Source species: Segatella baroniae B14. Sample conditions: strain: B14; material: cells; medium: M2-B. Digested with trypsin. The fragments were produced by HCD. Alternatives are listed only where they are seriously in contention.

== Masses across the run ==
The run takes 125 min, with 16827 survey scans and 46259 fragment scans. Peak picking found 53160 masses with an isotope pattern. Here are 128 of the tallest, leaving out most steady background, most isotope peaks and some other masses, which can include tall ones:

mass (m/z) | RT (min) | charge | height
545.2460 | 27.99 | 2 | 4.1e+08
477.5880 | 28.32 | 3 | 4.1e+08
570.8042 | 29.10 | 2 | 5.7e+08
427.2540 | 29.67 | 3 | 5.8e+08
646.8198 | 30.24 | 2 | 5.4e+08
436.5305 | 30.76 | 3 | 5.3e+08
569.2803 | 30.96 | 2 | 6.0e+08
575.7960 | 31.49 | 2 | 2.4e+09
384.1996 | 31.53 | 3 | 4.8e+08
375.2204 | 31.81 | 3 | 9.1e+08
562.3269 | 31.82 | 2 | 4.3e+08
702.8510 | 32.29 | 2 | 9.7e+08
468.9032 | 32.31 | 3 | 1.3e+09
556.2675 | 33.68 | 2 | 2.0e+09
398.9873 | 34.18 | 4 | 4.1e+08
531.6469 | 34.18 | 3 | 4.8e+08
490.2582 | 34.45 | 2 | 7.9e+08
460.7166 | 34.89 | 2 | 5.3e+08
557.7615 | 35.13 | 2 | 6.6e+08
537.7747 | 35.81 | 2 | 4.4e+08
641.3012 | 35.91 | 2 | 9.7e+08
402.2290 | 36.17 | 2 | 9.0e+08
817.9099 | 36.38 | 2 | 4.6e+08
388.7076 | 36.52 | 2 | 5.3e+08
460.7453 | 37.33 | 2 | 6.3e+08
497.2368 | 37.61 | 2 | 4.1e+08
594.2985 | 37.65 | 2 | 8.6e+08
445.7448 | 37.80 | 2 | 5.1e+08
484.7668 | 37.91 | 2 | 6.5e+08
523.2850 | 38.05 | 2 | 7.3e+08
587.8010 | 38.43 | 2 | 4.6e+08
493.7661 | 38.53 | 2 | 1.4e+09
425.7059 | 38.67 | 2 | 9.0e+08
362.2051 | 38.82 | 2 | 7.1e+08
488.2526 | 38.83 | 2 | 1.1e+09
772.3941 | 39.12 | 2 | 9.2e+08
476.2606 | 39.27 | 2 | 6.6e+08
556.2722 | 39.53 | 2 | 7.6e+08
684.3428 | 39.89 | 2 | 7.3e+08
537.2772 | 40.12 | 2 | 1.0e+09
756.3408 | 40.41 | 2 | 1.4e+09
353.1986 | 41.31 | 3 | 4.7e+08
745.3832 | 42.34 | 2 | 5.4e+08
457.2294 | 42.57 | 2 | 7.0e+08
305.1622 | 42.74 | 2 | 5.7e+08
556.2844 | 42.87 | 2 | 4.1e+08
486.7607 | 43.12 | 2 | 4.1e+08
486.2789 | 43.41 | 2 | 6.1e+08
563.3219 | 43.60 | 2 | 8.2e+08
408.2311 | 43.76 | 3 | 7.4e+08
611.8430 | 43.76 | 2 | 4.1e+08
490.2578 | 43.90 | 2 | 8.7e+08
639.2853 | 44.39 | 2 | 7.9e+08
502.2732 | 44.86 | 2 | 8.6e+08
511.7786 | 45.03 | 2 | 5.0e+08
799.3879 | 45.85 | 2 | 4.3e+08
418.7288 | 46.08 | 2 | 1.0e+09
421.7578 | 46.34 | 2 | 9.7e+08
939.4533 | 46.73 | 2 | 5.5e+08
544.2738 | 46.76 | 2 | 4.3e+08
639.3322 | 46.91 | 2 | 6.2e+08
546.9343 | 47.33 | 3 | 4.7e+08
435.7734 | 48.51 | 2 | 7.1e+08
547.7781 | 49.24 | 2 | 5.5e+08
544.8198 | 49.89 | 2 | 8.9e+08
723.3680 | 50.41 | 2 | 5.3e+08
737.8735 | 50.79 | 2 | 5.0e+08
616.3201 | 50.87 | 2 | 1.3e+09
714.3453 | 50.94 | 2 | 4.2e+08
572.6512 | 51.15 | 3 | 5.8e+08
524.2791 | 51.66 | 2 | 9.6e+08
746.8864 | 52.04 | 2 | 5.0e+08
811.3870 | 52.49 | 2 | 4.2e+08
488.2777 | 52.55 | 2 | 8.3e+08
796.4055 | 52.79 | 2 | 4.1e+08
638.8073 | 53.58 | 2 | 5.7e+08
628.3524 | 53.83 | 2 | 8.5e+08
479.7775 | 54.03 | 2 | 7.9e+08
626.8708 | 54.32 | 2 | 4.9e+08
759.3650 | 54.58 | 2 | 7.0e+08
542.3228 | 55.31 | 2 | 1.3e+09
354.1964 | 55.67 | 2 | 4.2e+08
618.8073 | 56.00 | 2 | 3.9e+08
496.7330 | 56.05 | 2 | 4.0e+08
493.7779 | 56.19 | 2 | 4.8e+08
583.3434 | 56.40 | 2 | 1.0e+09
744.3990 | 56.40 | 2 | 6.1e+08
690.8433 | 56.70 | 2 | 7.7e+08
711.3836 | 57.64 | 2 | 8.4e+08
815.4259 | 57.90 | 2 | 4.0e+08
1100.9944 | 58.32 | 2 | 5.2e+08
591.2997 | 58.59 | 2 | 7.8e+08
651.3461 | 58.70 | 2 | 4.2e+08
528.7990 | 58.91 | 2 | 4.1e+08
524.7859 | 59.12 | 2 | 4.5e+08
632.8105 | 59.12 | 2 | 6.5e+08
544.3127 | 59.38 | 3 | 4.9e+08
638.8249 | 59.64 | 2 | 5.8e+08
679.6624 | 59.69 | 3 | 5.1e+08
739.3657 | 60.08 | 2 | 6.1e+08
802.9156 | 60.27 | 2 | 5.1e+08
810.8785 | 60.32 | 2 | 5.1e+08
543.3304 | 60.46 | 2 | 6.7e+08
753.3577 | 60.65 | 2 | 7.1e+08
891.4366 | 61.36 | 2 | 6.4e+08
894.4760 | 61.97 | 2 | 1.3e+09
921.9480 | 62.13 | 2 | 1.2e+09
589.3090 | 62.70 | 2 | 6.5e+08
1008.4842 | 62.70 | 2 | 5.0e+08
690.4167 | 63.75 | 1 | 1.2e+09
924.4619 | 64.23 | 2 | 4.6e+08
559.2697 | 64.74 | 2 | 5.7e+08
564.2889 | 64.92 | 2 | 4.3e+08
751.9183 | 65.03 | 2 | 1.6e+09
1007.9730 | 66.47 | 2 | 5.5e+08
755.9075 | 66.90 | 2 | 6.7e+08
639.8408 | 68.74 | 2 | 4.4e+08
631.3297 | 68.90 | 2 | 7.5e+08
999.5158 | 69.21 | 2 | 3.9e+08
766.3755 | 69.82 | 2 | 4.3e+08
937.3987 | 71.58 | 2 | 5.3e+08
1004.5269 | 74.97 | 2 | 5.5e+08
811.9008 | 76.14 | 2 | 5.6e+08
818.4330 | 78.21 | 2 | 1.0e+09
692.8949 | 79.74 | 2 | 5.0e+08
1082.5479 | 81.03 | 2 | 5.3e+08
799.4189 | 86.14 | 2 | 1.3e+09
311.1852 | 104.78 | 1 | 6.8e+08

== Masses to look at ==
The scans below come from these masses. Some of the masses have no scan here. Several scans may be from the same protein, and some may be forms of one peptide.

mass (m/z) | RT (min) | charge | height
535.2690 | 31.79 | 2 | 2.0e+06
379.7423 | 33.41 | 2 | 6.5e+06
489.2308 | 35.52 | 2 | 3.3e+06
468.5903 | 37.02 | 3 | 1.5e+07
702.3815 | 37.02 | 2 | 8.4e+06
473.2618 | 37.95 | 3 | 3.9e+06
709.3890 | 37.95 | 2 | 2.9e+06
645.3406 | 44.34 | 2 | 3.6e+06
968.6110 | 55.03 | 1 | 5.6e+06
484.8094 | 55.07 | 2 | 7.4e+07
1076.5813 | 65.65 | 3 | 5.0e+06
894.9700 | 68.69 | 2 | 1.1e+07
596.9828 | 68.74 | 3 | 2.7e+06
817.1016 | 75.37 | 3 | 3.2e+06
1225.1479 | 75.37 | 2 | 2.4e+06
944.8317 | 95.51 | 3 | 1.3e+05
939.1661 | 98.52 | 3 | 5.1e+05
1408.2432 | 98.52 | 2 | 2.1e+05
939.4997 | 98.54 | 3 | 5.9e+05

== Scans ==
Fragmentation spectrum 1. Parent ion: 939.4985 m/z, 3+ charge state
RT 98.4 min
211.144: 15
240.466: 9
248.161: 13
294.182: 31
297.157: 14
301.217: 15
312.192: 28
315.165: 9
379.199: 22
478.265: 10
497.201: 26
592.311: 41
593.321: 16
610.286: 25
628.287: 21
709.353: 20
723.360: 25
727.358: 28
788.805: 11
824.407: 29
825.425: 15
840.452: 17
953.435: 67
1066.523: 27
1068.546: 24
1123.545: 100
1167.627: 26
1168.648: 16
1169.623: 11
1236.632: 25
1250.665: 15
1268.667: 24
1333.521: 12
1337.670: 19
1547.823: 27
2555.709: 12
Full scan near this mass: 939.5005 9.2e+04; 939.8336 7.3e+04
Top hit: EGGVGDIVLLDVTPLTLGIETMGGVMTK picked at isotope +1
Estimated probability: 99%
Source protein: Chaperone protein DnaK (dnaK, D8DYF6, Segatella baroniae)
Marked peaks:
211.144: 15 = int. PL
240.466: 9 = none
248.161: 13 = y2+
294.182: 31 = int. TPL-H2O
297.157: 14 = none
301.217: 15 = none
312.192: 28 = int. TPL
315.165: 9 = none
379.199: 22 = y3+
478.265: 10 = y4+
497.201: 26 = b6-H2O+
592.311: 41 = y6+
593.321: 16 = none
610.286: 25 = b7-H2O+
628.287: 21 = b7+
709.353: 20 = b8-H2O+
723.360: 25 = y7+
727.358: 28 = b8+
788.805: 11 = none
824.407: 29 = y8+
825.425: 15 = none
840.452: 17 = b9+
953.435: 67 = y9+
1066.523: 27 = y10+
1068.546: 24 = b11+
1123.545: 100 = y11+
1167.627: 26 = b12+
1168.648: 16 = none
1169.623: 11 = none
1236.632: 25 = y12+
1250.665: 15 = b13-H2O+
1268.667: 24 = b13+
1333.521: 12 = none
1337.670: 19 = y13+
1547.823: 27 = y15+
2555.709: 12 = none

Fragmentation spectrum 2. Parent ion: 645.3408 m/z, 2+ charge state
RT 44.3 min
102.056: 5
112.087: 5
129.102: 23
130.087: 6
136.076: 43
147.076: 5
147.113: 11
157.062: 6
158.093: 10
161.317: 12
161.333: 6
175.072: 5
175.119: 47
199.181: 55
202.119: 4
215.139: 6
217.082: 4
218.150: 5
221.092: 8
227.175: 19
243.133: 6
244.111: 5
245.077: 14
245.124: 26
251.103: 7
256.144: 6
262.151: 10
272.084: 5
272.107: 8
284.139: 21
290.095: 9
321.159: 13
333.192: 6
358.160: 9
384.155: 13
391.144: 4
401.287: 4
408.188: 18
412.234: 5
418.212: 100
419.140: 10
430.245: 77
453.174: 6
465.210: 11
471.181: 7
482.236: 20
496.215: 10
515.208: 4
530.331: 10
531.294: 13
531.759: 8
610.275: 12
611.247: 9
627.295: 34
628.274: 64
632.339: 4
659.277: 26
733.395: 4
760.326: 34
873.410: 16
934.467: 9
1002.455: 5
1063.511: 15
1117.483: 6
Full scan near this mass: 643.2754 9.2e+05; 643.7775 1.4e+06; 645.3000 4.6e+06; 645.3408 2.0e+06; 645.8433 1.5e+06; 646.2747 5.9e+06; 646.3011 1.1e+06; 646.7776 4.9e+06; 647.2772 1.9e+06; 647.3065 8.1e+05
Top hit: LIESNTTIPC(+71.04)K
Estimated probability: 75%
Source protein: Chaperone protein DnaK (dnaK, D8DYF6, Segatella baroniae), if the peptide is right
Marked peaks:
102.056: 5 = Imm-E
112.087: 5 = none
129.102: 23 = y1-H2O+
130.087: 6 = y1-NH3+
136.076: 43 = none
147.076: 5 = none
147.113: 11 = y1+
157.062: 6 = none
158.093: 10 = none
161.317: 12 = none
161.333: 6 = none
175.072: 5 = none
175.119: 47 = none
199.181: 55 = a2+
202.119: 4 = none
215.139: 6 = none
217.082: 4 = none
218.150: 5 = none
221.092: 8 = none
227.175: 19 = b2+
243.133: 6 = none
244.111: 5 = none
245.077: 14 = none
245.124: 26 = none
251.103: 7 = none
256.144: 6 = none
262.151: 10 = none
272.084: 5 = none
272.107: 8 = none
284.139: 21 = none
290.095: 9 = none
321.159: 13 = y2+
333.192: 6 = none
358.160: 9 = none
384.155: 13 = none
391.144: 4 = none
401.287: 4 = none
408.188: 18 = none
412.234: 5 = none
418.212: 100 = y3+
419.140: 10 = none
430.245: 77 = none
453.174: 6 = none
465.210: 11 = none
471.181: 7 = none
482.236: 20 = none
496.215: 10 = none
515.208: 4 = none
530.331: 10 = none
531.294: 13 = y4+
531.759: 8 = none
610.275: 12 = none
611.247: 9 = none
627.295: 34 = none
628.274: 64 = none
632.339: 4 = y5+
659.277: 26 = none
733.395: 4 = y6+
760.326: 34 = none
873.410: 16 = none
934.467: 9 = y8+
1002.455: 5 = none
1063.511: 15 = y9+
1117.483: 6 = none

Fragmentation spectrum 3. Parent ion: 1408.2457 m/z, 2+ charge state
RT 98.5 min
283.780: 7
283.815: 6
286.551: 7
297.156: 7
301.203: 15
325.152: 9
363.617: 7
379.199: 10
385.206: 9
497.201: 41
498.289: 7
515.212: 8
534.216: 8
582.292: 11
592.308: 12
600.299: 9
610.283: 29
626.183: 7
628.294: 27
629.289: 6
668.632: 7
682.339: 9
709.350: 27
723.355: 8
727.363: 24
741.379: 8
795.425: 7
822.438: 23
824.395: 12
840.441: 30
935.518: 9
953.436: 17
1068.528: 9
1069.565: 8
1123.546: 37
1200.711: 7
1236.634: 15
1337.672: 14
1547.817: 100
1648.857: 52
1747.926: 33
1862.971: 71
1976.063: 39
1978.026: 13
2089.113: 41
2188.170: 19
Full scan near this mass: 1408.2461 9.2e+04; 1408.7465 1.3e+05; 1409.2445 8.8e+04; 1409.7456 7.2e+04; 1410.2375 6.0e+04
Top hit: EGGVGDIVLLDVTPLTLGIETMGGVMTK
Estimated probability: 99%
Source protein: Chaperone protein DnaK (dnaK, D8DYF6, Segatella baroniae)
Marked peaks:
283.780: 7 = none
283.815: 6 = none
286.551: 7 = none
297.156: 7 = none
301.203: 15 = none
325.152: 9 = b4-H2O+
363.617: 7 = none
379.199: 10 = y3+
385.206: 9 = int. VGDI
497.201: 41 = b6-H2O+
498.289: 7 = none
515.212: 8 = b6+
534.216: 8 = none
582.292: 11 = none
592.308: 12 = y6+
600.299: 9 = a7+
610.283: 29 = b7-H2O+
626.183: 7 = none
628.294: 27 = b7+
629.289: 6 = none
668.632: 7 = none
682.339: 9 = none
709.350: 27 = b8-H2O+
723.355: 8 = y7+
727.363: 24 = b8+
741.379: 8 = none
795.425: 7 = none
822.438: 23 = b9-H2O+
824.395: 12 = y8+
840.441: 30 = b9+
935.518: 9 = b10-H2O+
953.436: 17 = y9+
1068.528: 9 = none
1069.565: 8 = none
1123.546: 37 = y11+
1200.711: 7 = none
1236.634: 15 = y12+
1337.672: 14 = y13+
1547.817: 100 = y15+
1648.857: 52 = y16+
1747.926: 33 = y17+
1862.971: 71 = y18+
1976.063: 39 = y19+
1978.026: 13 = none
2089.113: 41 = y20+
2188.170: 19 = y21+

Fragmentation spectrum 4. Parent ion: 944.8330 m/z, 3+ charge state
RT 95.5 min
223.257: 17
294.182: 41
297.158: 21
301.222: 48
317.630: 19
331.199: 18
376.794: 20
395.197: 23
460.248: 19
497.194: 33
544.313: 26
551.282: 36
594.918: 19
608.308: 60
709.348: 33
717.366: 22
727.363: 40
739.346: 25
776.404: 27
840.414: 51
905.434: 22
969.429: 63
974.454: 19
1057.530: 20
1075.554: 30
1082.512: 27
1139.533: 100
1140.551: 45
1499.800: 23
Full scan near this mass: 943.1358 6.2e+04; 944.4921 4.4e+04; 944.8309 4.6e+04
Top hit: EGGVGDIVLLDVTPLTLGIETMGGVM(+15.99)TK picked at isotope +1
Estimated probability: 90%
Source protein: Chaperone protein DnaK (dnaK, D8DYF6, Segatella baroniae)
Marked peaks:
223.257: 17 = none
294.182: 41 = none
297.158: 21 = none
301.222: 48 = none
317.630: 19 = none
331.199: 18 = none
376.794: 20 = none
395.197: 23 = y3+
460.248: 19 = none
497.194: 33 = b6-H2O+
544.313: 26 = none
551.282: 36 = y5+
594.918: 19 = none
608.308: 60 = y6+
709.348: 33 = b8-H2O+
717.366: 22 = none
727.363: 40 = b8+
739.346: 25 = y7+
776.404: 27 = none
840.414: 51 = none
905.434: 22 = y9-CH4SO+
969.429: 63 = y9+
974.454: 19 = none
1057.530: 20 = none
1075.554: 30 = none
1082.512: 27 = y10+
1139.533: 100 = y11+
1140.551: 45 = none
1499.800: 23 = y15-CH4SO+

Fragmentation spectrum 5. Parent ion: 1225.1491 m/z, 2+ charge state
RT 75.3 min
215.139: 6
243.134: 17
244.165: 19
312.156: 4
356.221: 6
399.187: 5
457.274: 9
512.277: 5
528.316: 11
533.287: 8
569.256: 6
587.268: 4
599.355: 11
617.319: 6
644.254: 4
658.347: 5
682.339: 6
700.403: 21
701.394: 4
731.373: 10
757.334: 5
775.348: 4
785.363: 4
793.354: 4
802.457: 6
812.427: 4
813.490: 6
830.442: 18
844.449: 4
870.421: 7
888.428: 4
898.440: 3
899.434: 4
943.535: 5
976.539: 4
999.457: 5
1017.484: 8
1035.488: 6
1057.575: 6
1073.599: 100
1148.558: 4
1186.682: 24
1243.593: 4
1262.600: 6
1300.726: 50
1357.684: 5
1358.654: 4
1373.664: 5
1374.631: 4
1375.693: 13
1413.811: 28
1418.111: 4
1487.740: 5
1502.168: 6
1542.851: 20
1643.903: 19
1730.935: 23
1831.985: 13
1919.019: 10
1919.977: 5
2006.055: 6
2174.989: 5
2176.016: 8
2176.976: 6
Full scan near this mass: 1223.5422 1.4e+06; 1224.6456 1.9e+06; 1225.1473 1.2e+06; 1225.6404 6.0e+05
Top hit: IELSSSTSTEINLPYITAAGGVPK picked at isotope +1
Estimated probability: 99%
Source protein: Chaperone protein DnaK (dnaK, D8DYF6, Segatella baroniae)
Marked peaks:
215.139: 6 = a2+
243.134: 17 = b2+
244.165: 19 = y2+
312.156: 4 = none
356.221: 6 = b3+
399.187: 5 = none
457.274: 9 = y5+
512.277: 5 = b5-H2O+
528.316: 11 = y6+
533.287: 8 = none
569.256: 6 = none
587.268: 4 = none
599.355: 11 = y7+
617.319: 6 = b6+
644.254: 4 = none
658.347: 5 = none
682.339: 6 = none
700.403: 21 = y8+
701.394: 4 = none
731.373: 10 = none
757.334: 5 = none
775.348: 4 = none
785.363: 4 = none
793.354: 4 = none
802.457: 6 = none
812.427: 4 = none
813.490: 6 = y9+
830.442: 18 = none
844.449: 4 = none
870.421: 7 = none
888.428: 4 = b9-H2O+
898.440: 3 = none
899.434: 4 = none
943.535: 5 = none
976.539: 4 = y10+
999.457: 5 = none
1017.484: 8 = b10-H2O+
1035.488: 6 = b10+
1057.575: 6 = none
1073.599: 100 = y11+
1148.558: 4 = b11+
1186.682: 24 = y12+
1243.593: 4 = none
1262.600: 6 = b12+
1300.726: 50 = y13+
1357.684: 5 = b13-H2O+
1358.654: 4 = b13-NH3+
1373.664: 5 = none
1374.631: 4 = none
1375.693: 13 = b13+
1413.811: 28 = y14+
1418.111: 4 = none
1487.740: 5 = none
1502.168: 6 = none
1542.851: 20 = y15+
1643.903: 19 = y16+
1730.935: 23 = y17+
1831.985: 13 = y18+
1919.019: 10 = y19+
1919.977: 5 = none
2006.055: 6 = y20+
2174.989: 5 = none
2176.016: 8 = none
2176.976: 6 = none

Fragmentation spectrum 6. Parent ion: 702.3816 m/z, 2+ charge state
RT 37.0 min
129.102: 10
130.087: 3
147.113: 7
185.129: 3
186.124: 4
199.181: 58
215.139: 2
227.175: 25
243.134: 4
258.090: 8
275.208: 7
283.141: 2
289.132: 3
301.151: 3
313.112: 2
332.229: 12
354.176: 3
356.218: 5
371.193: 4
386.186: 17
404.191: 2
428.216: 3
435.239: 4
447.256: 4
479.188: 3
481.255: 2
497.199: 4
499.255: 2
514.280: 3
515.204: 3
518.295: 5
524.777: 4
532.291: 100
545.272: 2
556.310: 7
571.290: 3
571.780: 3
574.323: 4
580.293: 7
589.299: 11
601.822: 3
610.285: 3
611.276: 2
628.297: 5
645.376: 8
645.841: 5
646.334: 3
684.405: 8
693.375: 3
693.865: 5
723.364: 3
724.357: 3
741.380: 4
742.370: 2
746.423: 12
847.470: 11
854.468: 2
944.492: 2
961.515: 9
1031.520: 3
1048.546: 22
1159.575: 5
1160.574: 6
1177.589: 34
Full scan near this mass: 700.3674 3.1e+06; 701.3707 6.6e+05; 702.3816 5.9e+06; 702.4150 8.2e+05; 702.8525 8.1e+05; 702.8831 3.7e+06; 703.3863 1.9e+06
Top hit: LIESNTTIPC(+57.02)KK
Estimated probability: 99%
Source protein: Chaperone protein DnaK (dnaK, D8DYF6, Segatella baroniae)
Marked peaks:
129.102: 10 = y1-H2O+
130.087: 3 = y1-NH3+
147.113: 7 = y1+
185.129: 3 = none
186.124: 4 = none
199.181: 58 = a2+
215.139: 2 = int. TI
227.175: 25 = b2+
243.134: 4 = int. IE
258.090: 8 = int. PC(+57.02)
275.208: 7 = y2+
283.141: 2 = none
289.132: 3 = int. C(+57.02)K
301.151: 3 = none
313.112: 2 = none
332.229: 12 = none
354.176: 3 = none
356.218: 5 = b3+
371.193: 4 = none
386.186: 17 = int. PC(+57.02)K
404.191: 2 = none
428.216: 3 = none
435.239: 4 = y3+
447.256: 4 = none
479.188: 3 = none
481.255: 2 = y8++
497.199: 4 = none
499.255: 2 = none
514.280: 3 = y4-H2O+
515.204: 3 = none
518.295: 5 = none
524.777: 4 = y9++
532.291: 100 = y4+
545.272: 2 = none
556.310: 7 = none
571.290: 3 = none
571.780: 3 = none
574.323: 4 = none
580.293: 7 = y10-H2O++
589.299: 11 = y10++
601.822: 3 = none
610.285: 3 = none
611.276: 2 = none
628.297: 5 = none
645.376: 8 = y5+
645.841: 5 = y11++
646.334: 3 = none
684.405: 8 = none
693.375: 3 = precursor-H2O++
693.865: 5 = precursor-NH3++
723.364: 3 = none
724.357: 3 = none
741.380: 4 = b7-H2O+
742.370: 2 = none
746.423: 12 = y6+
847.470: 11 = y7+
854.468: 2 = b8-H2O+
944.492: 2 = y8-NH3+
961.515: 9 = y8+
1031.520: 3 = y9-NH3+
1048.546: 22 = y9+
1159.575: 5 = y10-H2O+
1160.574: 6 = y10-H2O+ isotope
1177.589: 34 = y10+

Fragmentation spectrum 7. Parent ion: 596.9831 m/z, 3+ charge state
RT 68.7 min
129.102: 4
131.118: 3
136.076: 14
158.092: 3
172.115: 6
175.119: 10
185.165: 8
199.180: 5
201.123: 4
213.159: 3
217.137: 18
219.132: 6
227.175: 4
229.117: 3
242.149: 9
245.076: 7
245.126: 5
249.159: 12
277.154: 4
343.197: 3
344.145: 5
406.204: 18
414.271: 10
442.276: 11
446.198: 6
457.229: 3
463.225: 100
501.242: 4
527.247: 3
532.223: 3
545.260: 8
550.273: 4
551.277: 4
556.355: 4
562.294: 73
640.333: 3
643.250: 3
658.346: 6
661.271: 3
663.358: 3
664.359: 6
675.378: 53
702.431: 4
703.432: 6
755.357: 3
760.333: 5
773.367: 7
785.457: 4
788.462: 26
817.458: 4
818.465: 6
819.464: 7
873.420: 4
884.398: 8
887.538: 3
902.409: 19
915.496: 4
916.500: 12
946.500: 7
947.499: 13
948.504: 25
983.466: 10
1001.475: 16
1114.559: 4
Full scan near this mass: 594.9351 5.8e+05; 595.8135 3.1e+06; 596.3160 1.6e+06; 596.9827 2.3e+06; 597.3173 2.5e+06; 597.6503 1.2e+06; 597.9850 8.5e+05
Top hit: LQTSDIDEVILVGGSSR
Estimated probability: 99%
Source protein: Chaperone protein DnaK (dnaK, D8DYF6, Segatella baroniae)
Marked peaks:
129.102: 4 = none
131.118: 3 = none
136.076: 14 = none
158.092: 3 = y1-NH3+
172.115: 6 = none
175.119: 10 = y1+
185.165: 8 = int. VI-CO
199.180: 5 = int. IL-CO
201.123: 4 = int. DI-CO
213.159: 3 = int. VI
217.137: 18 = none
219.132: 6 = none
227.175: 4 = int. IL
229.117: 3 = int. DI
242.149: 9 = b2+
245.076: 7 = int. DE
245.126: 5 = y2-NH3+
249.159: 12 = none
277.154: 4 = none
343.197: 3 = b3+
344.145: 5 = int. DID
406.204: 18 = y4+
414.271: 10 = none
442.276: 11 = none
446.198: 6 = y5-NH3+
457.229: 3 = int. IDEV
463.225: 100 = y5+
501.242: 4 = none
527.247: 3 = b5-H2O+
532.223: 3 = none
545.260: 8 = b5+
550.273: 4 = none
551.277: 4 = none
556.355: 4 = none
562.294: 73 = y6+
640.333: 3 = b6-H2O+
643.250: 3 = none
658.346: 6 = b6+
661.271: 3 = none
663.358: 3 = none
664.359: 6 = none
675.378: 53 = y7+
702.431: 4 = none
703.432: 6 = none
755.357: 3 = b7-H2O+
760.333: 5 = none
773.367: 7 = b7+
785.457: 4 = none
788.462: 26 = y8+
817.458: 4 = none
818.465: 6 = none
819.464: 7 = none
873.420: 4 = none
884.398: 8 = b8-H2O+
887.538: 3 = y9+
902.409: 19 = b8+
915.496: 4 = none
916.500: 12 = none
946.500: 7 = none
947.499: 13 = none
948.504: 25 = none
983.466: 10 = b9-H2O+
1001.475: 16 = b9+
1114.559: 4 = b10+
Likely interfering peptide: MIEDFIPVAR (2+), giving y4+ = 442.276, y6+ = 702.431, y7+ = 817.458, y8+ = 946.500

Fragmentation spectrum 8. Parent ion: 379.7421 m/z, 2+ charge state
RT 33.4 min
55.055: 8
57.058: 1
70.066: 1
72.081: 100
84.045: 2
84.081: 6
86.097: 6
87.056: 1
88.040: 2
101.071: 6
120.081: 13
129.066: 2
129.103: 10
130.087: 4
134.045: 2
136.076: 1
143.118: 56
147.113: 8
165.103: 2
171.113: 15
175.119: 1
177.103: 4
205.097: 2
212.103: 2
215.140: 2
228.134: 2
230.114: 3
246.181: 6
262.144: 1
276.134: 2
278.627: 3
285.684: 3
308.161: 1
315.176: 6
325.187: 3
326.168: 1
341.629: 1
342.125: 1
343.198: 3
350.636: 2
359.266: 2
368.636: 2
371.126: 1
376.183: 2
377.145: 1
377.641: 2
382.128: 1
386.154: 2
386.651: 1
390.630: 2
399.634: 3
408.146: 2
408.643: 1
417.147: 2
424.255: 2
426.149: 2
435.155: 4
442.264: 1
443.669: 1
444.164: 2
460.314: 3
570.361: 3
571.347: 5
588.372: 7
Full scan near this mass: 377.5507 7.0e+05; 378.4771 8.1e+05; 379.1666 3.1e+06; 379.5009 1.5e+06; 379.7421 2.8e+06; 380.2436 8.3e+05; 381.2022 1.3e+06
Top hit: AVQTIVK
Estimated probability: 50%
Not ruled out: AVQTLVK, probability 50%
The I/L forms fit the peaks equally well.
Source protein: Chaperone protein DnaK (dnaK, D8DYF6, Segatella baroniae)
Marked peaks for the leading candidate:
55.055: 8 = none
57.058: 1 = none
70.066: 1 = none
72.081: 100 = Imm-V
84.045: 2 = Imm-Q-NH3
84.081: 6 = Imm-K-NH3
86.097: 6 = Imm-L/I
87.056: 1 = none
88.040: 2 = none
101.071: 6 = Imm-Q
120.081: 13 = none
129.066: 2 = none
129.103: 10 = y1-H2O+
130.087: 4 = y1-NH3+
134.045: 2 = none
136.076: 1 = none
143.118: 56 = a2+
147.113: 8 = y1+
165.103: 2 = none
171.113: 15 = b2+
175.119: 1 = none
177.103: 4 = none
205.097: 2 = none
212.103: 2 = int. QT-H2O
215.140: 2 = int. TI
228.134: 2 = int. VQ
230.114: 3 = int. QT
246.181: 6 = y2+
262.144: 1 = none
276.134: 2 = none
278.627: 3 = none
285.684: 3 = y5-H2O++
308.161: 1 = none
315.176: 6 = none
325.187: 3 = int. QTI-H2O
326.168: 1 = none
341.629: 1 = none
342.125: 1 = none
343.198: 3 = int. QTI
350.636: 2 = none
359.266: 2 = y3+
368.636: 2 = none
371.126: 1 = none
376.183: 2 = none
377.145: 1 = none
377.641: 2 = none
382.128: 1 = none
386.154: 2 = none
386.651: 1 = none
390.630: 2 = none
399.634: 3 = none
408.146: 2 = none
408.643: 1 = none
417.147: 2 = none
424.255: 2 = none
426.149: 2 = none
435.155: 4 = none
442.264: 1 = int. VQTI
443.669: 1 = none
444.164: 2 = none
460.314: 3 = y4+
570.361: 3 = y5-H2O+
571.347: 5 = y5-NH3+
588.372: 7 = y5+

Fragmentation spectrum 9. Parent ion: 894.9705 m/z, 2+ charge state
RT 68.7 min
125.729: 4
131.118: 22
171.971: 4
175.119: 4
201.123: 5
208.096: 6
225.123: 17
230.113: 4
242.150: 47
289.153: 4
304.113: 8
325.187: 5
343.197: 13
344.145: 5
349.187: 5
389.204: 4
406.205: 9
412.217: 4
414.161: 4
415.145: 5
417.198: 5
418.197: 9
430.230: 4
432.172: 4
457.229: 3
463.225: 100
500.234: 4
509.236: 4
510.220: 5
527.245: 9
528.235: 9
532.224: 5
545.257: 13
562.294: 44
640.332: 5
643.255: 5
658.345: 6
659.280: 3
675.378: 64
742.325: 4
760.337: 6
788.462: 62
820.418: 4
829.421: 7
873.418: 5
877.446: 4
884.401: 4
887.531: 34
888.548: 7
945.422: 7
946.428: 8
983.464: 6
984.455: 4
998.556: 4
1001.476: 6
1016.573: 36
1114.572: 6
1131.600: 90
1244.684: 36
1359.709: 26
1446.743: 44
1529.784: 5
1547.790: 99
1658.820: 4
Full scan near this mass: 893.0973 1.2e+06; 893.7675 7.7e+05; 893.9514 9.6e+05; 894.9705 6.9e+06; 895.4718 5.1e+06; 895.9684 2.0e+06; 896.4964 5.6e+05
Same neutral mass as scan 7, in a different charge state and at about the same time. Shared peaks include scan 7's b10+, y1+, y4+, y5+, y6+, y7+, y8+ and y9+.
Top hit: LQTSDIDEVILVGGSSR
Estimated probability: 99%
Source protein: Chaperone protein DnaK (dnaK, D8DYF6, Segatella baroniae)
Marked peaks:
125.729: 4 = none
131.118: 22 = none
171.971: 4 = none
175.119: 4 = y1+
201.123: 5 = none
208.096: 6 = none
225.123: 17 = b2-NH3+
230.113: 4 = int. QT
242.150: 47 = b2+
289.153: 4 = none
304.113: 8 = int. TSD
325.187: 5 = b3-H2O+
343.197: 13 = b3+
344.145: 5 = int. DID
349.187: 5 = none
389.204: 4 = none
406.205: 9 = y4+
412.217: 4 = b4-H2O+
414.161: 4 = none
415.145: 5 = none
417.198: 5 = int. TSDI
418.197: 9 = none
430.230: 4 = b4+
432.172: 4 = int. QTSD
457.229: 3 = int. IDEV
463.225: 100 = y5+
500.234: 4 = none
509.236: 4 = none
510.220: 5 = none
527.245: 9 = b5-H2O+
528.235: 9 = b5-NH3+
532.224: 5 = none
545.257: 13 = b5+
562.294: 44 = y6+
640.332: 5 = b6-H2O+
643.255: 5 = none
658.345: 6 = b6+
659.280: 3 = none
675.378: 64 = y7+
742.325: 4 = none
760.337: 6 = none
788.462: 62 = y8+
820.418: 4 = none
829.421: 7 = y16-H2O++
873.418: 5 = none
877.446: 4 = none
884.401: 4 = b8-H2O+
887.531: 34 = y9+
888.548: 7 = none
945.422: 7 = none
946.428: 8 = none
983.464: 6 = b9-H2O+
984.455: 4 = b9-NH3+
998.556: 4 = y10-H2O+
1001.476: 6 = b9+
1016.573: 36 = y10+
1114.572: 6 = b10+
1131.600: 90 = y11+
1244.684: 36 = y12+
1359.709: 26 = y13+
1446.743: 44 = y14+
1529.784: 5 = y15-H2O+
1547.790: 99 = y15+
1658.820: 4 = y16-NH3+

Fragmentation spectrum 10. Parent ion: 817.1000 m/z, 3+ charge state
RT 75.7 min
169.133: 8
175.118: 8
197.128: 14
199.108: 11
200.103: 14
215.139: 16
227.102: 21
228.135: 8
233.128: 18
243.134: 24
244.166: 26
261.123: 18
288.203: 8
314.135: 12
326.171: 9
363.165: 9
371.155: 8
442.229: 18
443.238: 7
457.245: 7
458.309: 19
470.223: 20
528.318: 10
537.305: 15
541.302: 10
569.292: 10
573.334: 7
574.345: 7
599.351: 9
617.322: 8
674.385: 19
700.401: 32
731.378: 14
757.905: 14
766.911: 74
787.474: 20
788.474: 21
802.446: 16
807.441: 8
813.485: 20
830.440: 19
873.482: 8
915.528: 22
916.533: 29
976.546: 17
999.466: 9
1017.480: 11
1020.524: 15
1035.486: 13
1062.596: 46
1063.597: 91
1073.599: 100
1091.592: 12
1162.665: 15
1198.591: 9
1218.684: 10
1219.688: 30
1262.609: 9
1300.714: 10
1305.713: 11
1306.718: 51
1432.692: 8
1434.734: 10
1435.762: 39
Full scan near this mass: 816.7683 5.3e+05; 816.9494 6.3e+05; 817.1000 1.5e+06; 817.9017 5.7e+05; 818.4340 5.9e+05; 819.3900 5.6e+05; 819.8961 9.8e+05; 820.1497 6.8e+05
Top hit: IELSSSTSTEINLPYITAAGGVPK picked at isotope +1
Estimated probability: 99%
Source protein: Chaperone protein DnaK (dnaK, D8DYF6, Segatella baroniae)
Marked peaks:
169.133: 8 = none
175.118: 8 = none
197.128: 14 = none
199.108: 11 = none
200.103: 14 = int. AAG
215.139: 16 = a2+
227.102: 21 = none
228.135: 8 = none
233.128: 18 = none
243.134: 24 = b2+
244.166: 26 = y2+
261.123: 18 = none
288.203: 8 = none
314.135: 12 = none
326.171: 9 = none
363.165: 9 = none
371.155: 8 = none
442.229: 18 = none
443.238: 7 = none
457.245: 7 = none
458.309: 19 = none
470.223: 20 = none
528.318: 10 = y6+
537.305: 15 = y11++
541.302: 10 = none
569.292: 10 = none
573.334: 7 = none
574.345: 7 = none
599.351: 9 = y7+
617.322: 8 = b6+
674.385: 19 = none
700.401: 32 = y8+
731.378: 14 = none
757.905: 14 = none
766.911: 74 = none
787.474: 20 = none
788.474: 21 = none
802.446: 16 = none
807.441: 8 = none
813.485: 20 = y9+
830.440: 19 = none
873.482: 8 = none
915.528: 22 = none
916.533: 29 = none
976.546: 17 = y10+
999.466: 9 = none
1017.480: 11 = b10-H2O+
1020.524: 15 = none
1035.486: 13 = b10+
1062.596: 46 = none
1063.597: 91 = none
1073.599: 100 = y11+
1091.592: 12 = none
1162.665: 15 = none
1198.591: 9 = none
1218.684: 10 = none
1219.688: 30 = none
1262.609: 9 = b12+
1300.714: 10 = y13+
1305.713: 11 = none
1306.718: 51 = none
1432.692: 8 = none
1434.734: 10 = none
1435.762: 39 = none

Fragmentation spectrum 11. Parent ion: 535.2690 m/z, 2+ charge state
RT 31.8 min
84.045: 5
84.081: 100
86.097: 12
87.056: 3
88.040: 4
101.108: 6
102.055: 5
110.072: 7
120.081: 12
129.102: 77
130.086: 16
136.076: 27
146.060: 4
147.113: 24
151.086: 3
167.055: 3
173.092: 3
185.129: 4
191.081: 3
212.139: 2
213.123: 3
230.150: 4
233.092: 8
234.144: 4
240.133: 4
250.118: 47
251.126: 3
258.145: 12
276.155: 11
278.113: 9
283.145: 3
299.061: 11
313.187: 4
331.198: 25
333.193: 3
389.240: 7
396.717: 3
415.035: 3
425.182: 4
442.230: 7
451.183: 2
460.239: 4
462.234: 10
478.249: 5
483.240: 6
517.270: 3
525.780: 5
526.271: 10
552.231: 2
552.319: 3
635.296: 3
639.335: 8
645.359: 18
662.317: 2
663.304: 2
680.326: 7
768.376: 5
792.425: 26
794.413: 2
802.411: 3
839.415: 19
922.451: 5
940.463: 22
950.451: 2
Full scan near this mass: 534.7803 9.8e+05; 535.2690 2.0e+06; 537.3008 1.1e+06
Top hit: NYFGKEPSK
Estimated probability: 99%
Source protein: Chaperone protein DnaK (dnaK, D8DYF6, Segatella baroniae)
Marked peaks:
84.045: 5 = Imm-E-H2O
84.081: 100 = Imm-K-NH3
86.097: 12 = none
87.056: 3 = a1+
88.040: 4 = none
101.108: 6 = Imm-K
102.055: 5 = Imm-E
110.072: 7 = none
120.081: 12 = Imm-F
129.102: 77 = y1-H2O+
130.086: 16 = y1-NH3+
136.076: 27 = Imm-Y
146.060: 4 = none
147.113: 24 = y1+
151.086: 3 = none
167.055: 3 = none
173.092: 3 = none
185.129: 4 = none
191.081: 3 = none
212.139: 2 = none
213.123: 3 = none
230.150: 4 = none
233.092: 8 = none
234.144: 4 = y2+
240.133: 4 = none
250.118: 47 = a2+
251.126: 3 = none
258.145: 12 = none
276.155: 11 = none
278.113: 9 = b2+
283.145: 3 = none
299.061: 11 = none
313.187: 4 = y3-H2O+
331.198: 25 = y3+
333.193: 3 = int. FGK
389.240: 7 = none
396.717: 3 = y7++
415.035: 3 = none
425.182: 4 = b3+
442.230: 7 = y4-H2O+
451.183: 2 = none
460.239: 4 = y4+
462.234: 10 = int. FGKE
478.249: 5 = y8++
483.240: 6 = none
517.270: 3 = none
525.780: 5 = none
526.271: 10 = none
552.231: 2 = none
552.319: 3 = none
635.296: 3 = none
639.335: 8 = none
645.359: 18 = y6+
662.317: 2 = none
663.304: 2 = none
680.326: 7 = none
768.376: 5 = none
792.425: 26 = y7+
794.413: 2 = none
802.411: 3 = none
839.415: 19 = none
922.451: 5 = none
940.463: 22 = none
950.451: 2 = none
Likely interfering peptide: KTAESYIEK (2+), giving b2+ = 230.150, y2+ = 276.155, y3+ = 389.240, y5+ = 639.335, b6+ = 680.326, y6+ = 768.376, y7+ = 839.415, b8+ = 922.451, y8+ = 940.463

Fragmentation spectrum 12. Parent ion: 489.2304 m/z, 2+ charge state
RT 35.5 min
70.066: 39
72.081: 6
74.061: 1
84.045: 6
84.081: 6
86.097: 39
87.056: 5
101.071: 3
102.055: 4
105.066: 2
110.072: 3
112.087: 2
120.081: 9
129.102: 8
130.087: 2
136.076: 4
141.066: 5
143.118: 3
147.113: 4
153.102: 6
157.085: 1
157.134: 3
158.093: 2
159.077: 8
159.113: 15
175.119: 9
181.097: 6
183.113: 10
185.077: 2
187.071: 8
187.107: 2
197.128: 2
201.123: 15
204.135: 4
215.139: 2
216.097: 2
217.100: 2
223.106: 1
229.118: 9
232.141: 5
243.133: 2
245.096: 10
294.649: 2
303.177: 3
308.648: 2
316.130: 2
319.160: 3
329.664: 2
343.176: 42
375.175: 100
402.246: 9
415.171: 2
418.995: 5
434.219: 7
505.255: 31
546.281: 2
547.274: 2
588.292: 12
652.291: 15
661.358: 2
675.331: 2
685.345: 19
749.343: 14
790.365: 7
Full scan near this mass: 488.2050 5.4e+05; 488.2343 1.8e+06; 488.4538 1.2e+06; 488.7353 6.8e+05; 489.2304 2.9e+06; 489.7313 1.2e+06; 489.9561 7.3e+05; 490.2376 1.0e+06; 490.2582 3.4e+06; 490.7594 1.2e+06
Top hit: LDPM(+15.99)AMQR
Estimated probability: 99%
Source protein: Chaperone protein DnaK (dnaK, D8DYF6, Segatella baroniae)
Marked peaks:
70.066: 39 = Imm-P
72.081: 6 = none
74.061: 1 = none
84.045: 6 = Imm-Q-NH3
84.081: 6 = none
86.097: 39 = Imm-L/I
87.056: 5 = none
101.071: 3 = Imm-Q
102.055: 4 = none
105.066: 2 = none
110.072: 3 = none
112.087: 2 = Imm-R-NH3
120.081: 9 = none
129.102: 8 = none
130.087: 2 = none
136.076: 4 = none
141.066: 5 = none
143.118: 3 = none
147.113: 4 = none
153.102: 6 = none
157.085: 1 = none
157.134: 3 = none
158.093: 2 = y1-NH3+
159.077: 8 = none
159.113: 15 = none
175.119: 9 = y1+
181.097: 6 = none
183.113: 10 = none
185.077: 2 = none
187.071: 8 = none
187.107: 2 = none
197.128: 2 = none
201.123: 15 = a2+
204.135: 4 = none
215.139: 2 = none
216.097: 2 = none
217.100: 2 = int. PM(+15.99)-CO
223.106: 1 = none
229.118: 9 = b2+
232.141: 5 = none
243.133: 2 = none
245.096: 10 = int. PM(+15.99)
294.649: 2 = none
303.177: 3 = y2+
308.648: 2 = none
316.130: 2 = int. PM(+15.99)A
319.160: 3 = none
329.664: 2 = none
343.176: 42 = y6-CH4SO++
375.175: 100 = y6++
402.246: 9 = none
415.171: 2 = none
418.995: 5 = none
434.219: 7 = y3+
505.255: 31 = y4+
546.281: 2 = none
547.274: 2 = none
588.292: 12 = y5-CH4SO+
652.291: 15 = y5+
661.358: 2 = none
675.331: 2 = none
685.345: 19 = y6-CH4SO+
749.343: 14 = y6+
790.365: 7 = none

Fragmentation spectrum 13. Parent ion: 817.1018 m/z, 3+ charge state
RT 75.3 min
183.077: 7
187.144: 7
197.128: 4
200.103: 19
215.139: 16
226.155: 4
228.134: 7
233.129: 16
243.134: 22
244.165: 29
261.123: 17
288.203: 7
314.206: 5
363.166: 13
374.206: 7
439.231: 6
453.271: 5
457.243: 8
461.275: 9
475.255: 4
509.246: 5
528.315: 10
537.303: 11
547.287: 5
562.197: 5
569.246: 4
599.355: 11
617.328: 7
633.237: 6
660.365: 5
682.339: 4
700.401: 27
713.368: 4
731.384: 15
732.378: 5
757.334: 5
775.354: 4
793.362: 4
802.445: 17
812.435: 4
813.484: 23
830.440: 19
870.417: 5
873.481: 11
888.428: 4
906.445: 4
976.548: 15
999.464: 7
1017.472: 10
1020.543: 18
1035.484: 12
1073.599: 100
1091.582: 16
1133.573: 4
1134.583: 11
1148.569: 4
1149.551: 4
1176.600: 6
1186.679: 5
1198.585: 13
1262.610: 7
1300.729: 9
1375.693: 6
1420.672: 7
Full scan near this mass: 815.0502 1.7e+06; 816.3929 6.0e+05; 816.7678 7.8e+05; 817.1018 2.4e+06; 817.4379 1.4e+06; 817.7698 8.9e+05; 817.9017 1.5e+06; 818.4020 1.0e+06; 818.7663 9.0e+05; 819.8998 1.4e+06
Top hit: IELSSSTSTEINLPYITAAGGVPK picked at isotope +1
Estimated probability: 99%
Source protein: Chaperone protein DnaK (dnaK, D8DYF6, Segatella baroniae)
Marked peaks:
183.077: 7 = none
187.144: 7 = none
197.128: 4 = int. VP
200.103: 19 = int. AAG
215.139: 16 = a2+
226.155: 4 = y2-H2O+
228.134: 7 = int. IN
233.129: 16 = int. PY-CO
243.134: 22 = b2+
244.165: 29 = y2+
261.123: 17 = int. PY
288.203: 7 = none
314.206: 5 = none
363.166: 13 = none
374.206: 7 = int. LPY
439.231: 6 = none
453.271: 5 = none
457.243: 8 = none
461.275: 9 = none
475.255: 4 = int. PYIT
509.246: 5 = none
528.315: 10 = y6+
537.303: 11 = y11++
547.287: 5 = none
562.197: 5 = none
569.246: 4 = none
599.355: 11 = y7+
617.328: 7 = int. PYITAA
633.237: 6 = none
660.365: 5 = none
682.339: 4 = none
700.401: 27 = y8+
713.368: 4 = none
731.384: 15 = none
732.378: 5 = none
757.334: 5 = none
775.354: 4 = none
793.362: 4 = none
802.445: 17 = none
812.435: 4 = none
813.484: 23 = y9+
830.440: 19 = none
870.417: 5 = none
873.481: 11 = none
888.428: 4 = b9-H2O+
906.445: 4 = b9+
976.548: 15 = y10+
999.464: 7 = none
1017.472: 10 = b10-H2O+
1020.543: 18 = none
1035.484: 12 = b10+
1073.599: 100 = y11+
1091.582: 16 = none
1133.573: 4 = none
1134.583: 11 = none
1148.569: 4 = b11+
1149.551: 4 = none
1176.600: 6 = none
1186.679: 5 = y12+
1198.585: 13 = none
1262.610: 7 = b12+
1300.729: 9 = y13+
1375.693: 6 = b13+
1420.672: 7 = none

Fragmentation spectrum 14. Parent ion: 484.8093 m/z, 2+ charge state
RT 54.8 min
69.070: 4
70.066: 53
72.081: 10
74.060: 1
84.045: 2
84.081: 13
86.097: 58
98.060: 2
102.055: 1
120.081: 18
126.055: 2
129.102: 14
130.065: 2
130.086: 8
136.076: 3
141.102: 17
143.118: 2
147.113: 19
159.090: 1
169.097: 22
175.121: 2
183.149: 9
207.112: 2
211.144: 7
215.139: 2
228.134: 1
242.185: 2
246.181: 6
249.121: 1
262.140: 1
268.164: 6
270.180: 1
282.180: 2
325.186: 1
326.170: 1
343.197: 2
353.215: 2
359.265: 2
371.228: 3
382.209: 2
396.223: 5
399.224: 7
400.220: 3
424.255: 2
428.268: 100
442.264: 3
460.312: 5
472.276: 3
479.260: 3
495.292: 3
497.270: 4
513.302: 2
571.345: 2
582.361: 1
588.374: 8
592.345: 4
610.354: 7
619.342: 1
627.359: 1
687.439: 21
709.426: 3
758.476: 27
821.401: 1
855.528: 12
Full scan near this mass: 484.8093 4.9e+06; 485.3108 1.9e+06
Top hit: IPAVQTLVK
Estimated probability: 99%
Source protein: Chaperone protein DnaK (dnaK, D8DYF6, Segatella baroniae)
Marked peaks:
69.070: 4 = none
70.066: 53 = Imm-P
72.081: 10 = Imm-V
74.060: 1 = Imm-T
84.045: 2 = Imm-Q-NH3
84.081: 13 = Imm-K-NH3
86.097: 58 = Imm-L/I
98.060: 2 = none
102.055: 1 = none
120.081: 18 = none
126.055: 2 = none
129.102: 14 = y1-H2O+
130.065: 2 = none
130.086: 8 = y1-NH3+
136.076: 3 = none
141.102: 17 = int. PA-CO
143.118: 2 = none
147.113: 19 = y1+
159.090: 1 = none
169.097: 22 = int. PA
175.121: 2 = none
183.149: 9 = a2+
207.112: 2 = none
211.144: 7 = b2+
215.139: 2 = int. TL
228.134: 1 = int. VQ
242.185: 2 = none
246.181: 6 = y2+
249.121: 1 = none
262.140: 1 = none
268.164: 6 = int. PAV
270.180: 1 = none
282.180: 2 = b3+
325.186: 1 = int. QTL-H2O
326.170: 1 = none
343.197: 2 = int. QTL
353.215: 2 = none
359.265: 2 = y3+
371.228: 3 = y7-NH3++
382.209: 2 = none
396.223: 5 = int. PAVQ
399.224: 7 = none
400.220: 3 = int. AVQT
424.255: 2 = none
428.268: 100 = y8++
442.264: 3 = int. VQTL
460.312: 5 = y4+
472.276: 3 = none
479.260: 3 = none
495.292: 3 = none
497.270: 4 = int. PAVQT
513.302: 2 = none
571.345: 2 = y5-NH3+
582.361: 1 = a6+
588.374: 8 = y5+
592.345: 4 = b6-H2O+
610.354: 7 = b6+
619.342: 1 = none
627.359: 1 = none
687.439: 21 = y6+
709.426: 3 = none
758.476: 27 = y7+
821.401: 1 = none
855.528: 12 = y8+

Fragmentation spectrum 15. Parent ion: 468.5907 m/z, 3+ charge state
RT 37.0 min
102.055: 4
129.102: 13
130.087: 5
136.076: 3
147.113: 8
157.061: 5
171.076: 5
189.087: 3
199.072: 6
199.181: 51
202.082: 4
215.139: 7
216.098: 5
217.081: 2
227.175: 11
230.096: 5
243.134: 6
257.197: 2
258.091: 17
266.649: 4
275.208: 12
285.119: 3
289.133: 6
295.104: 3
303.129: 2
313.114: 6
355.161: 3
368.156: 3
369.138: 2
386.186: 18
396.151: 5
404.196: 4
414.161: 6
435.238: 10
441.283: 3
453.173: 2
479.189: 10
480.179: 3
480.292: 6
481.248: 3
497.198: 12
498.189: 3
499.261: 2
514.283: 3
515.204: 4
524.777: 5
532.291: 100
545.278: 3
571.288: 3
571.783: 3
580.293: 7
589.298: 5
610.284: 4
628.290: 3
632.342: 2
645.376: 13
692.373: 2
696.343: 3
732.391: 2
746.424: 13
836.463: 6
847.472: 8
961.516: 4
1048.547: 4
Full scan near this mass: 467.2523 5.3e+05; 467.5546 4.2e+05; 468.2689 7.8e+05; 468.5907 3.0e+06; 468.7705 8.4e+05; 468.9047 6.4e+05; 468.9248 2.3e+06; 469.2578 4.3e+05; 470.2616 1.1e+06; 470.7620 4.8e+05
The same neutral mass as scan 6, at another charge and at about the same time. Recurring here: scan 6's y4+, y5+, y6+, y7+, y8+, y9+, y9++ and y10++.
Top hit: LIESNTTIPC(+57.02)KK
Estimated probability: 99%
Source protein: Chaperone protein DnaK (dnaK, D8DYF6, Segatella baroniae)
Marked peaks:
102.055: 4 = Imm-E
129.102: 13 = y1-H2O+
130.087: 5 = y1-NH3+
136.076: 3 = none
147.113: 8 = y1+
157.061: 5 = none
171.076: 5 = none
189.087: 3 = int. ES-CO
199.072: 6 = int. ES-H2O
199.181: 51 = a2+
202.082: 4 = int. SN
215.139: 7 = int. TI
216.098: 5 = int. NT
217.081: 2 = int. ES
227.175: 11 = b2+
230.096: 5 = int. PC(+57.02)-CO
243.134: 6 = int. IE
257.197: 2 = y2-H2O+
258.091: 17 = int. PC(+57.02)
266.649: 4 = y4++
275.208: 12 = y2+
285.119: 3 = int. SNT-H2O
289.133: 6 = int. C(+57.02)K
295.104: 3 = none
303.129: 2 = int. SNT
313.114: 6 = none
355.161: 3 = none
368.156: 3 = none
369.138: 2 = none
386.186: 18 = int. PC(+57.02)K
396.151: 5 = none
404.196: 4 = none
414.161: 6 = none
435.238: 10 = y3+
441.283: 3 = none
453.173: 2 = none
479.189: 10 = none
480.179: 3 = none
480.292: 6 = none
481.248: 3 = none
497.198: 12 = none
498.189: 3 = none
499.261: 2 = none
514.283: 3 = y4-H2O+
515.204: 4 = none
524.777: 5 = y9++
532.291: 100 = y4+
545.278: 3 = none
571.288: 3 = none
571.783: 3 = none
580.293: 7 = y10-H2O++
589.298: 5 = y10++
610.284: 4 = none
628.290: 3 = none
632.342: 2 = none
645.376: 13 = y5+
692.373: 2 = none
696.343: 3 = none
732.391: 2 = none
746.424: 13 = y6+
836.463: 6 = none
847.472: 8 = y7+
961.516: 4 = y8+
1048.547: 4 = y9+

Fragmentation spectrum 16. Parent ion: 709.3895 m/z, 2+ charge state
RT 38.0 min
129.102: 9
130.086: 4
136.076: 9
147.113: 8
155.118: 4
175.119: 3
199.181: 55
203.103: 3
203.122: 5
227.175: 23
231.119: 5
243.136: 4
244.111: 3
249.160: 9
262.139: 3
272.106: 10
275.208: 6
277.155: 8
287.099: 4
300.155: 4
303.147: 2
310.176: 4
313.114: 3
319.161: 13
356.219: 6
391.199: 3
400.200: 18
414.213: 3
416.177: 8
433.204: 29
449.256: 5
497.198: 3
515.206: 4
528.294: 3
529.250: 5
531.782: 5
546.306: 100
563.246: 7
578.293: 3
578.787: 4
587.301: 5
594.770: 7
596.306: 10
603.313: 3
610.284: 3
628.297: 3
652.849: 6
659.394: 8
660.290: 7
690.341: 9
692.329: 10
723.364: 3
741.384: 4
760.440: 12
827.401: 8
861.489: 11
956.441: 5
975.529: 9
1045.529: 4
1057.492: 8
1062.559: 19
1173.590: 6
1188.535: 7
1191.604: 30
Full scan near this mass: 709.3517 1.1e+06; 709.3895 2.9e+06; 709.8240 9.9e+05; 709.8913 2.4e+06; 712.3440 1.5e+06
Against scan 15, this peptide measures about 14.01 Da heavier. Recurring here: scan 15's b2+, y1+ and y2+. Shifted by that mass: that scan's y3+ to 449.256, y4+ to 546.306, y5+ to 659.394, y6+ to 760.440, y7+ to 861.489.
Top hit: LIESNTTIPC(+71.04)KK
Estimated probability: 90%
Source protein: Chaperone protein DnaK (dnaK, D8DYF6, Segatella baroniae)
Marked peaks:
129.102: 9 = y1-H2O+
130.086: 4 = y1-NH3+
136.076: 9 = none
147.113: 8 = y1+
155.118: 4 = none
175.119: 3 = none
199.181: 55 = a2+
203.103: 3 = int. TT
203.122: 5 = none
227.175: 23 = b2+
231.119: 5 = none
243.136: 4 = int. IE
244.111: 3 = int. PC(+71.04)-CO
249.160: 9 = none
262.139: 3 = none
272.106: 10 = int. PC(+71.04)
275.208: 6 = y2+
277.155: 8 = none
287.099: 4 = none
300.155: 4 = none
303.147: 2 = int. C(+71.04)K
310.176: 4 = none
313.114: 3 = none
319.161: 13 = none
356.219: 6 = b3+
391.199: 3 = none
400.200: 18 = int. PC(+71.04)K
414.213: 3 = none
416.177: 8 = none
433.204: 29 = none
449.256: 5 = y3+
497.198: 3 = none
515.206: 4 = none
528.294: 3 = y4-H2O+
529.250: 5 = none
531.782: 5 = y9++
546.306: 100 = y4+
563.246: 7 = none
578.293: 3 = none
578.787: 4 = none
587.301: 5 = y10-H2O++
594.770: 7 = none
596.306: 10 = y10++
603.313: 3 = none
610.284: 3 = none
628.297: 3 = none
652.849: 6 = y11++
659.394: 8 = y5+
660.290: 7 = none
690.341: 9 = none
692.329: 10 = none
723.364: 3 = none
741.384: 4 = b7-H2O+
760.440: 12 = y6+
827.401: 8 = none
861.489: 11 = y7+
956.441: 5 = none
975.529: 9 = y8+
1045.529: 4 = y9-NH3+
1057.492: 8 = none
1062.559: 19 = y9+
1173.590: 6 = y10-H2O+
1188.535: 7 = none
1191.604: 30 = y10+

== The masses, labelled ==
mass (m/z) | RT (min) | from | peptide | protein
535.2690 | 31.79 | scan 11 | NYFGKEPSK | dnaK
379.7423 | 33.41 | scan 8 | AVQTIVK (I or L uncertain) | dnaK
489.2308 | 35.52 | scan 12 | LDPM(+15.99)AMQR | dnaK
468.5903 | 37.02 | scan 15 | LIESNTTIPC(+57.02)KK | dnaK
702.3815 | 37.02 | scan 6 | LIESNTTIPC(+57.02)KK | dnaK
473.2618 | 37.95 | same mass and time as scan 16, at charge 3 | LIESNTTIPC(+71.04)KK | dnaK
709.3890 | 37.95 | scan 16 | LIESNTTIPC(+71.04)KK | dnaK
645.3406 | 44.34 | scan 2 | LIESNTTIPC(+71.04)K (uncertain) | dnaK, if the peptide is right
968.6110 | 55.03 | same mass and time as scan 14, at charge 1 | IPAVQTLVK | dnaK
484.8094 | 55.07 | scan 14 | IPAVQTLVK | dnaK
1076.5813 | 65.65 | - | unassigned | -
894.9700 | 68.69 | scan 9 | LQTSDIDEVILVGGSSR | dnaK
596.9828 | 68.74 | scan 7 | LQTSDIDEVILVGGSSR | dnaK
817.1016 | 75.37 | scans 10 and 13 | IELSSSTSTEINLPYITAAGGVPK picked at isotope +1 | dnaK
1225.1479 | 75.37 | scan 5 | IELSSSTSTEINLPYITAAGGVPK picked at isotope +1 | dnaK
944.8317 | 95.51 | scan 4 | EGGVGDIVLLDVTPLTLGIETMGGVM(+15.99)TK picked at isotope +1 | dnaK
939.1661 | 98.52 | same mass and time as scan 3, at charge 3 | EGGVGDIVLLDVTPLTLGIETMGGVMTK | dnaK
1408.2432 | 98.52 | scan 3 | EGGVGDIVLLDVTPLTLGIETMGGVMTK | dnaK
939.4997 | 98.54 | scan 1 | EGGVGDIVLLDVTPLTLGIETMGGVMTK picked at isotope +1 | dnaK

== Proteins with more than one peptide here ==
- Scans 1, 3, 4, 5, 6, 7, 8, 9, 10, 11, 12, 13, 14, 15 and 16: 8 peptides of Chaperone protein DnaK (dnaK, D8DYF6, Segatella baroniae). These scans cover residues 247-254, 264-287, 322-356 and 378-417 of its 633 residues. Scan 2 may belong here too.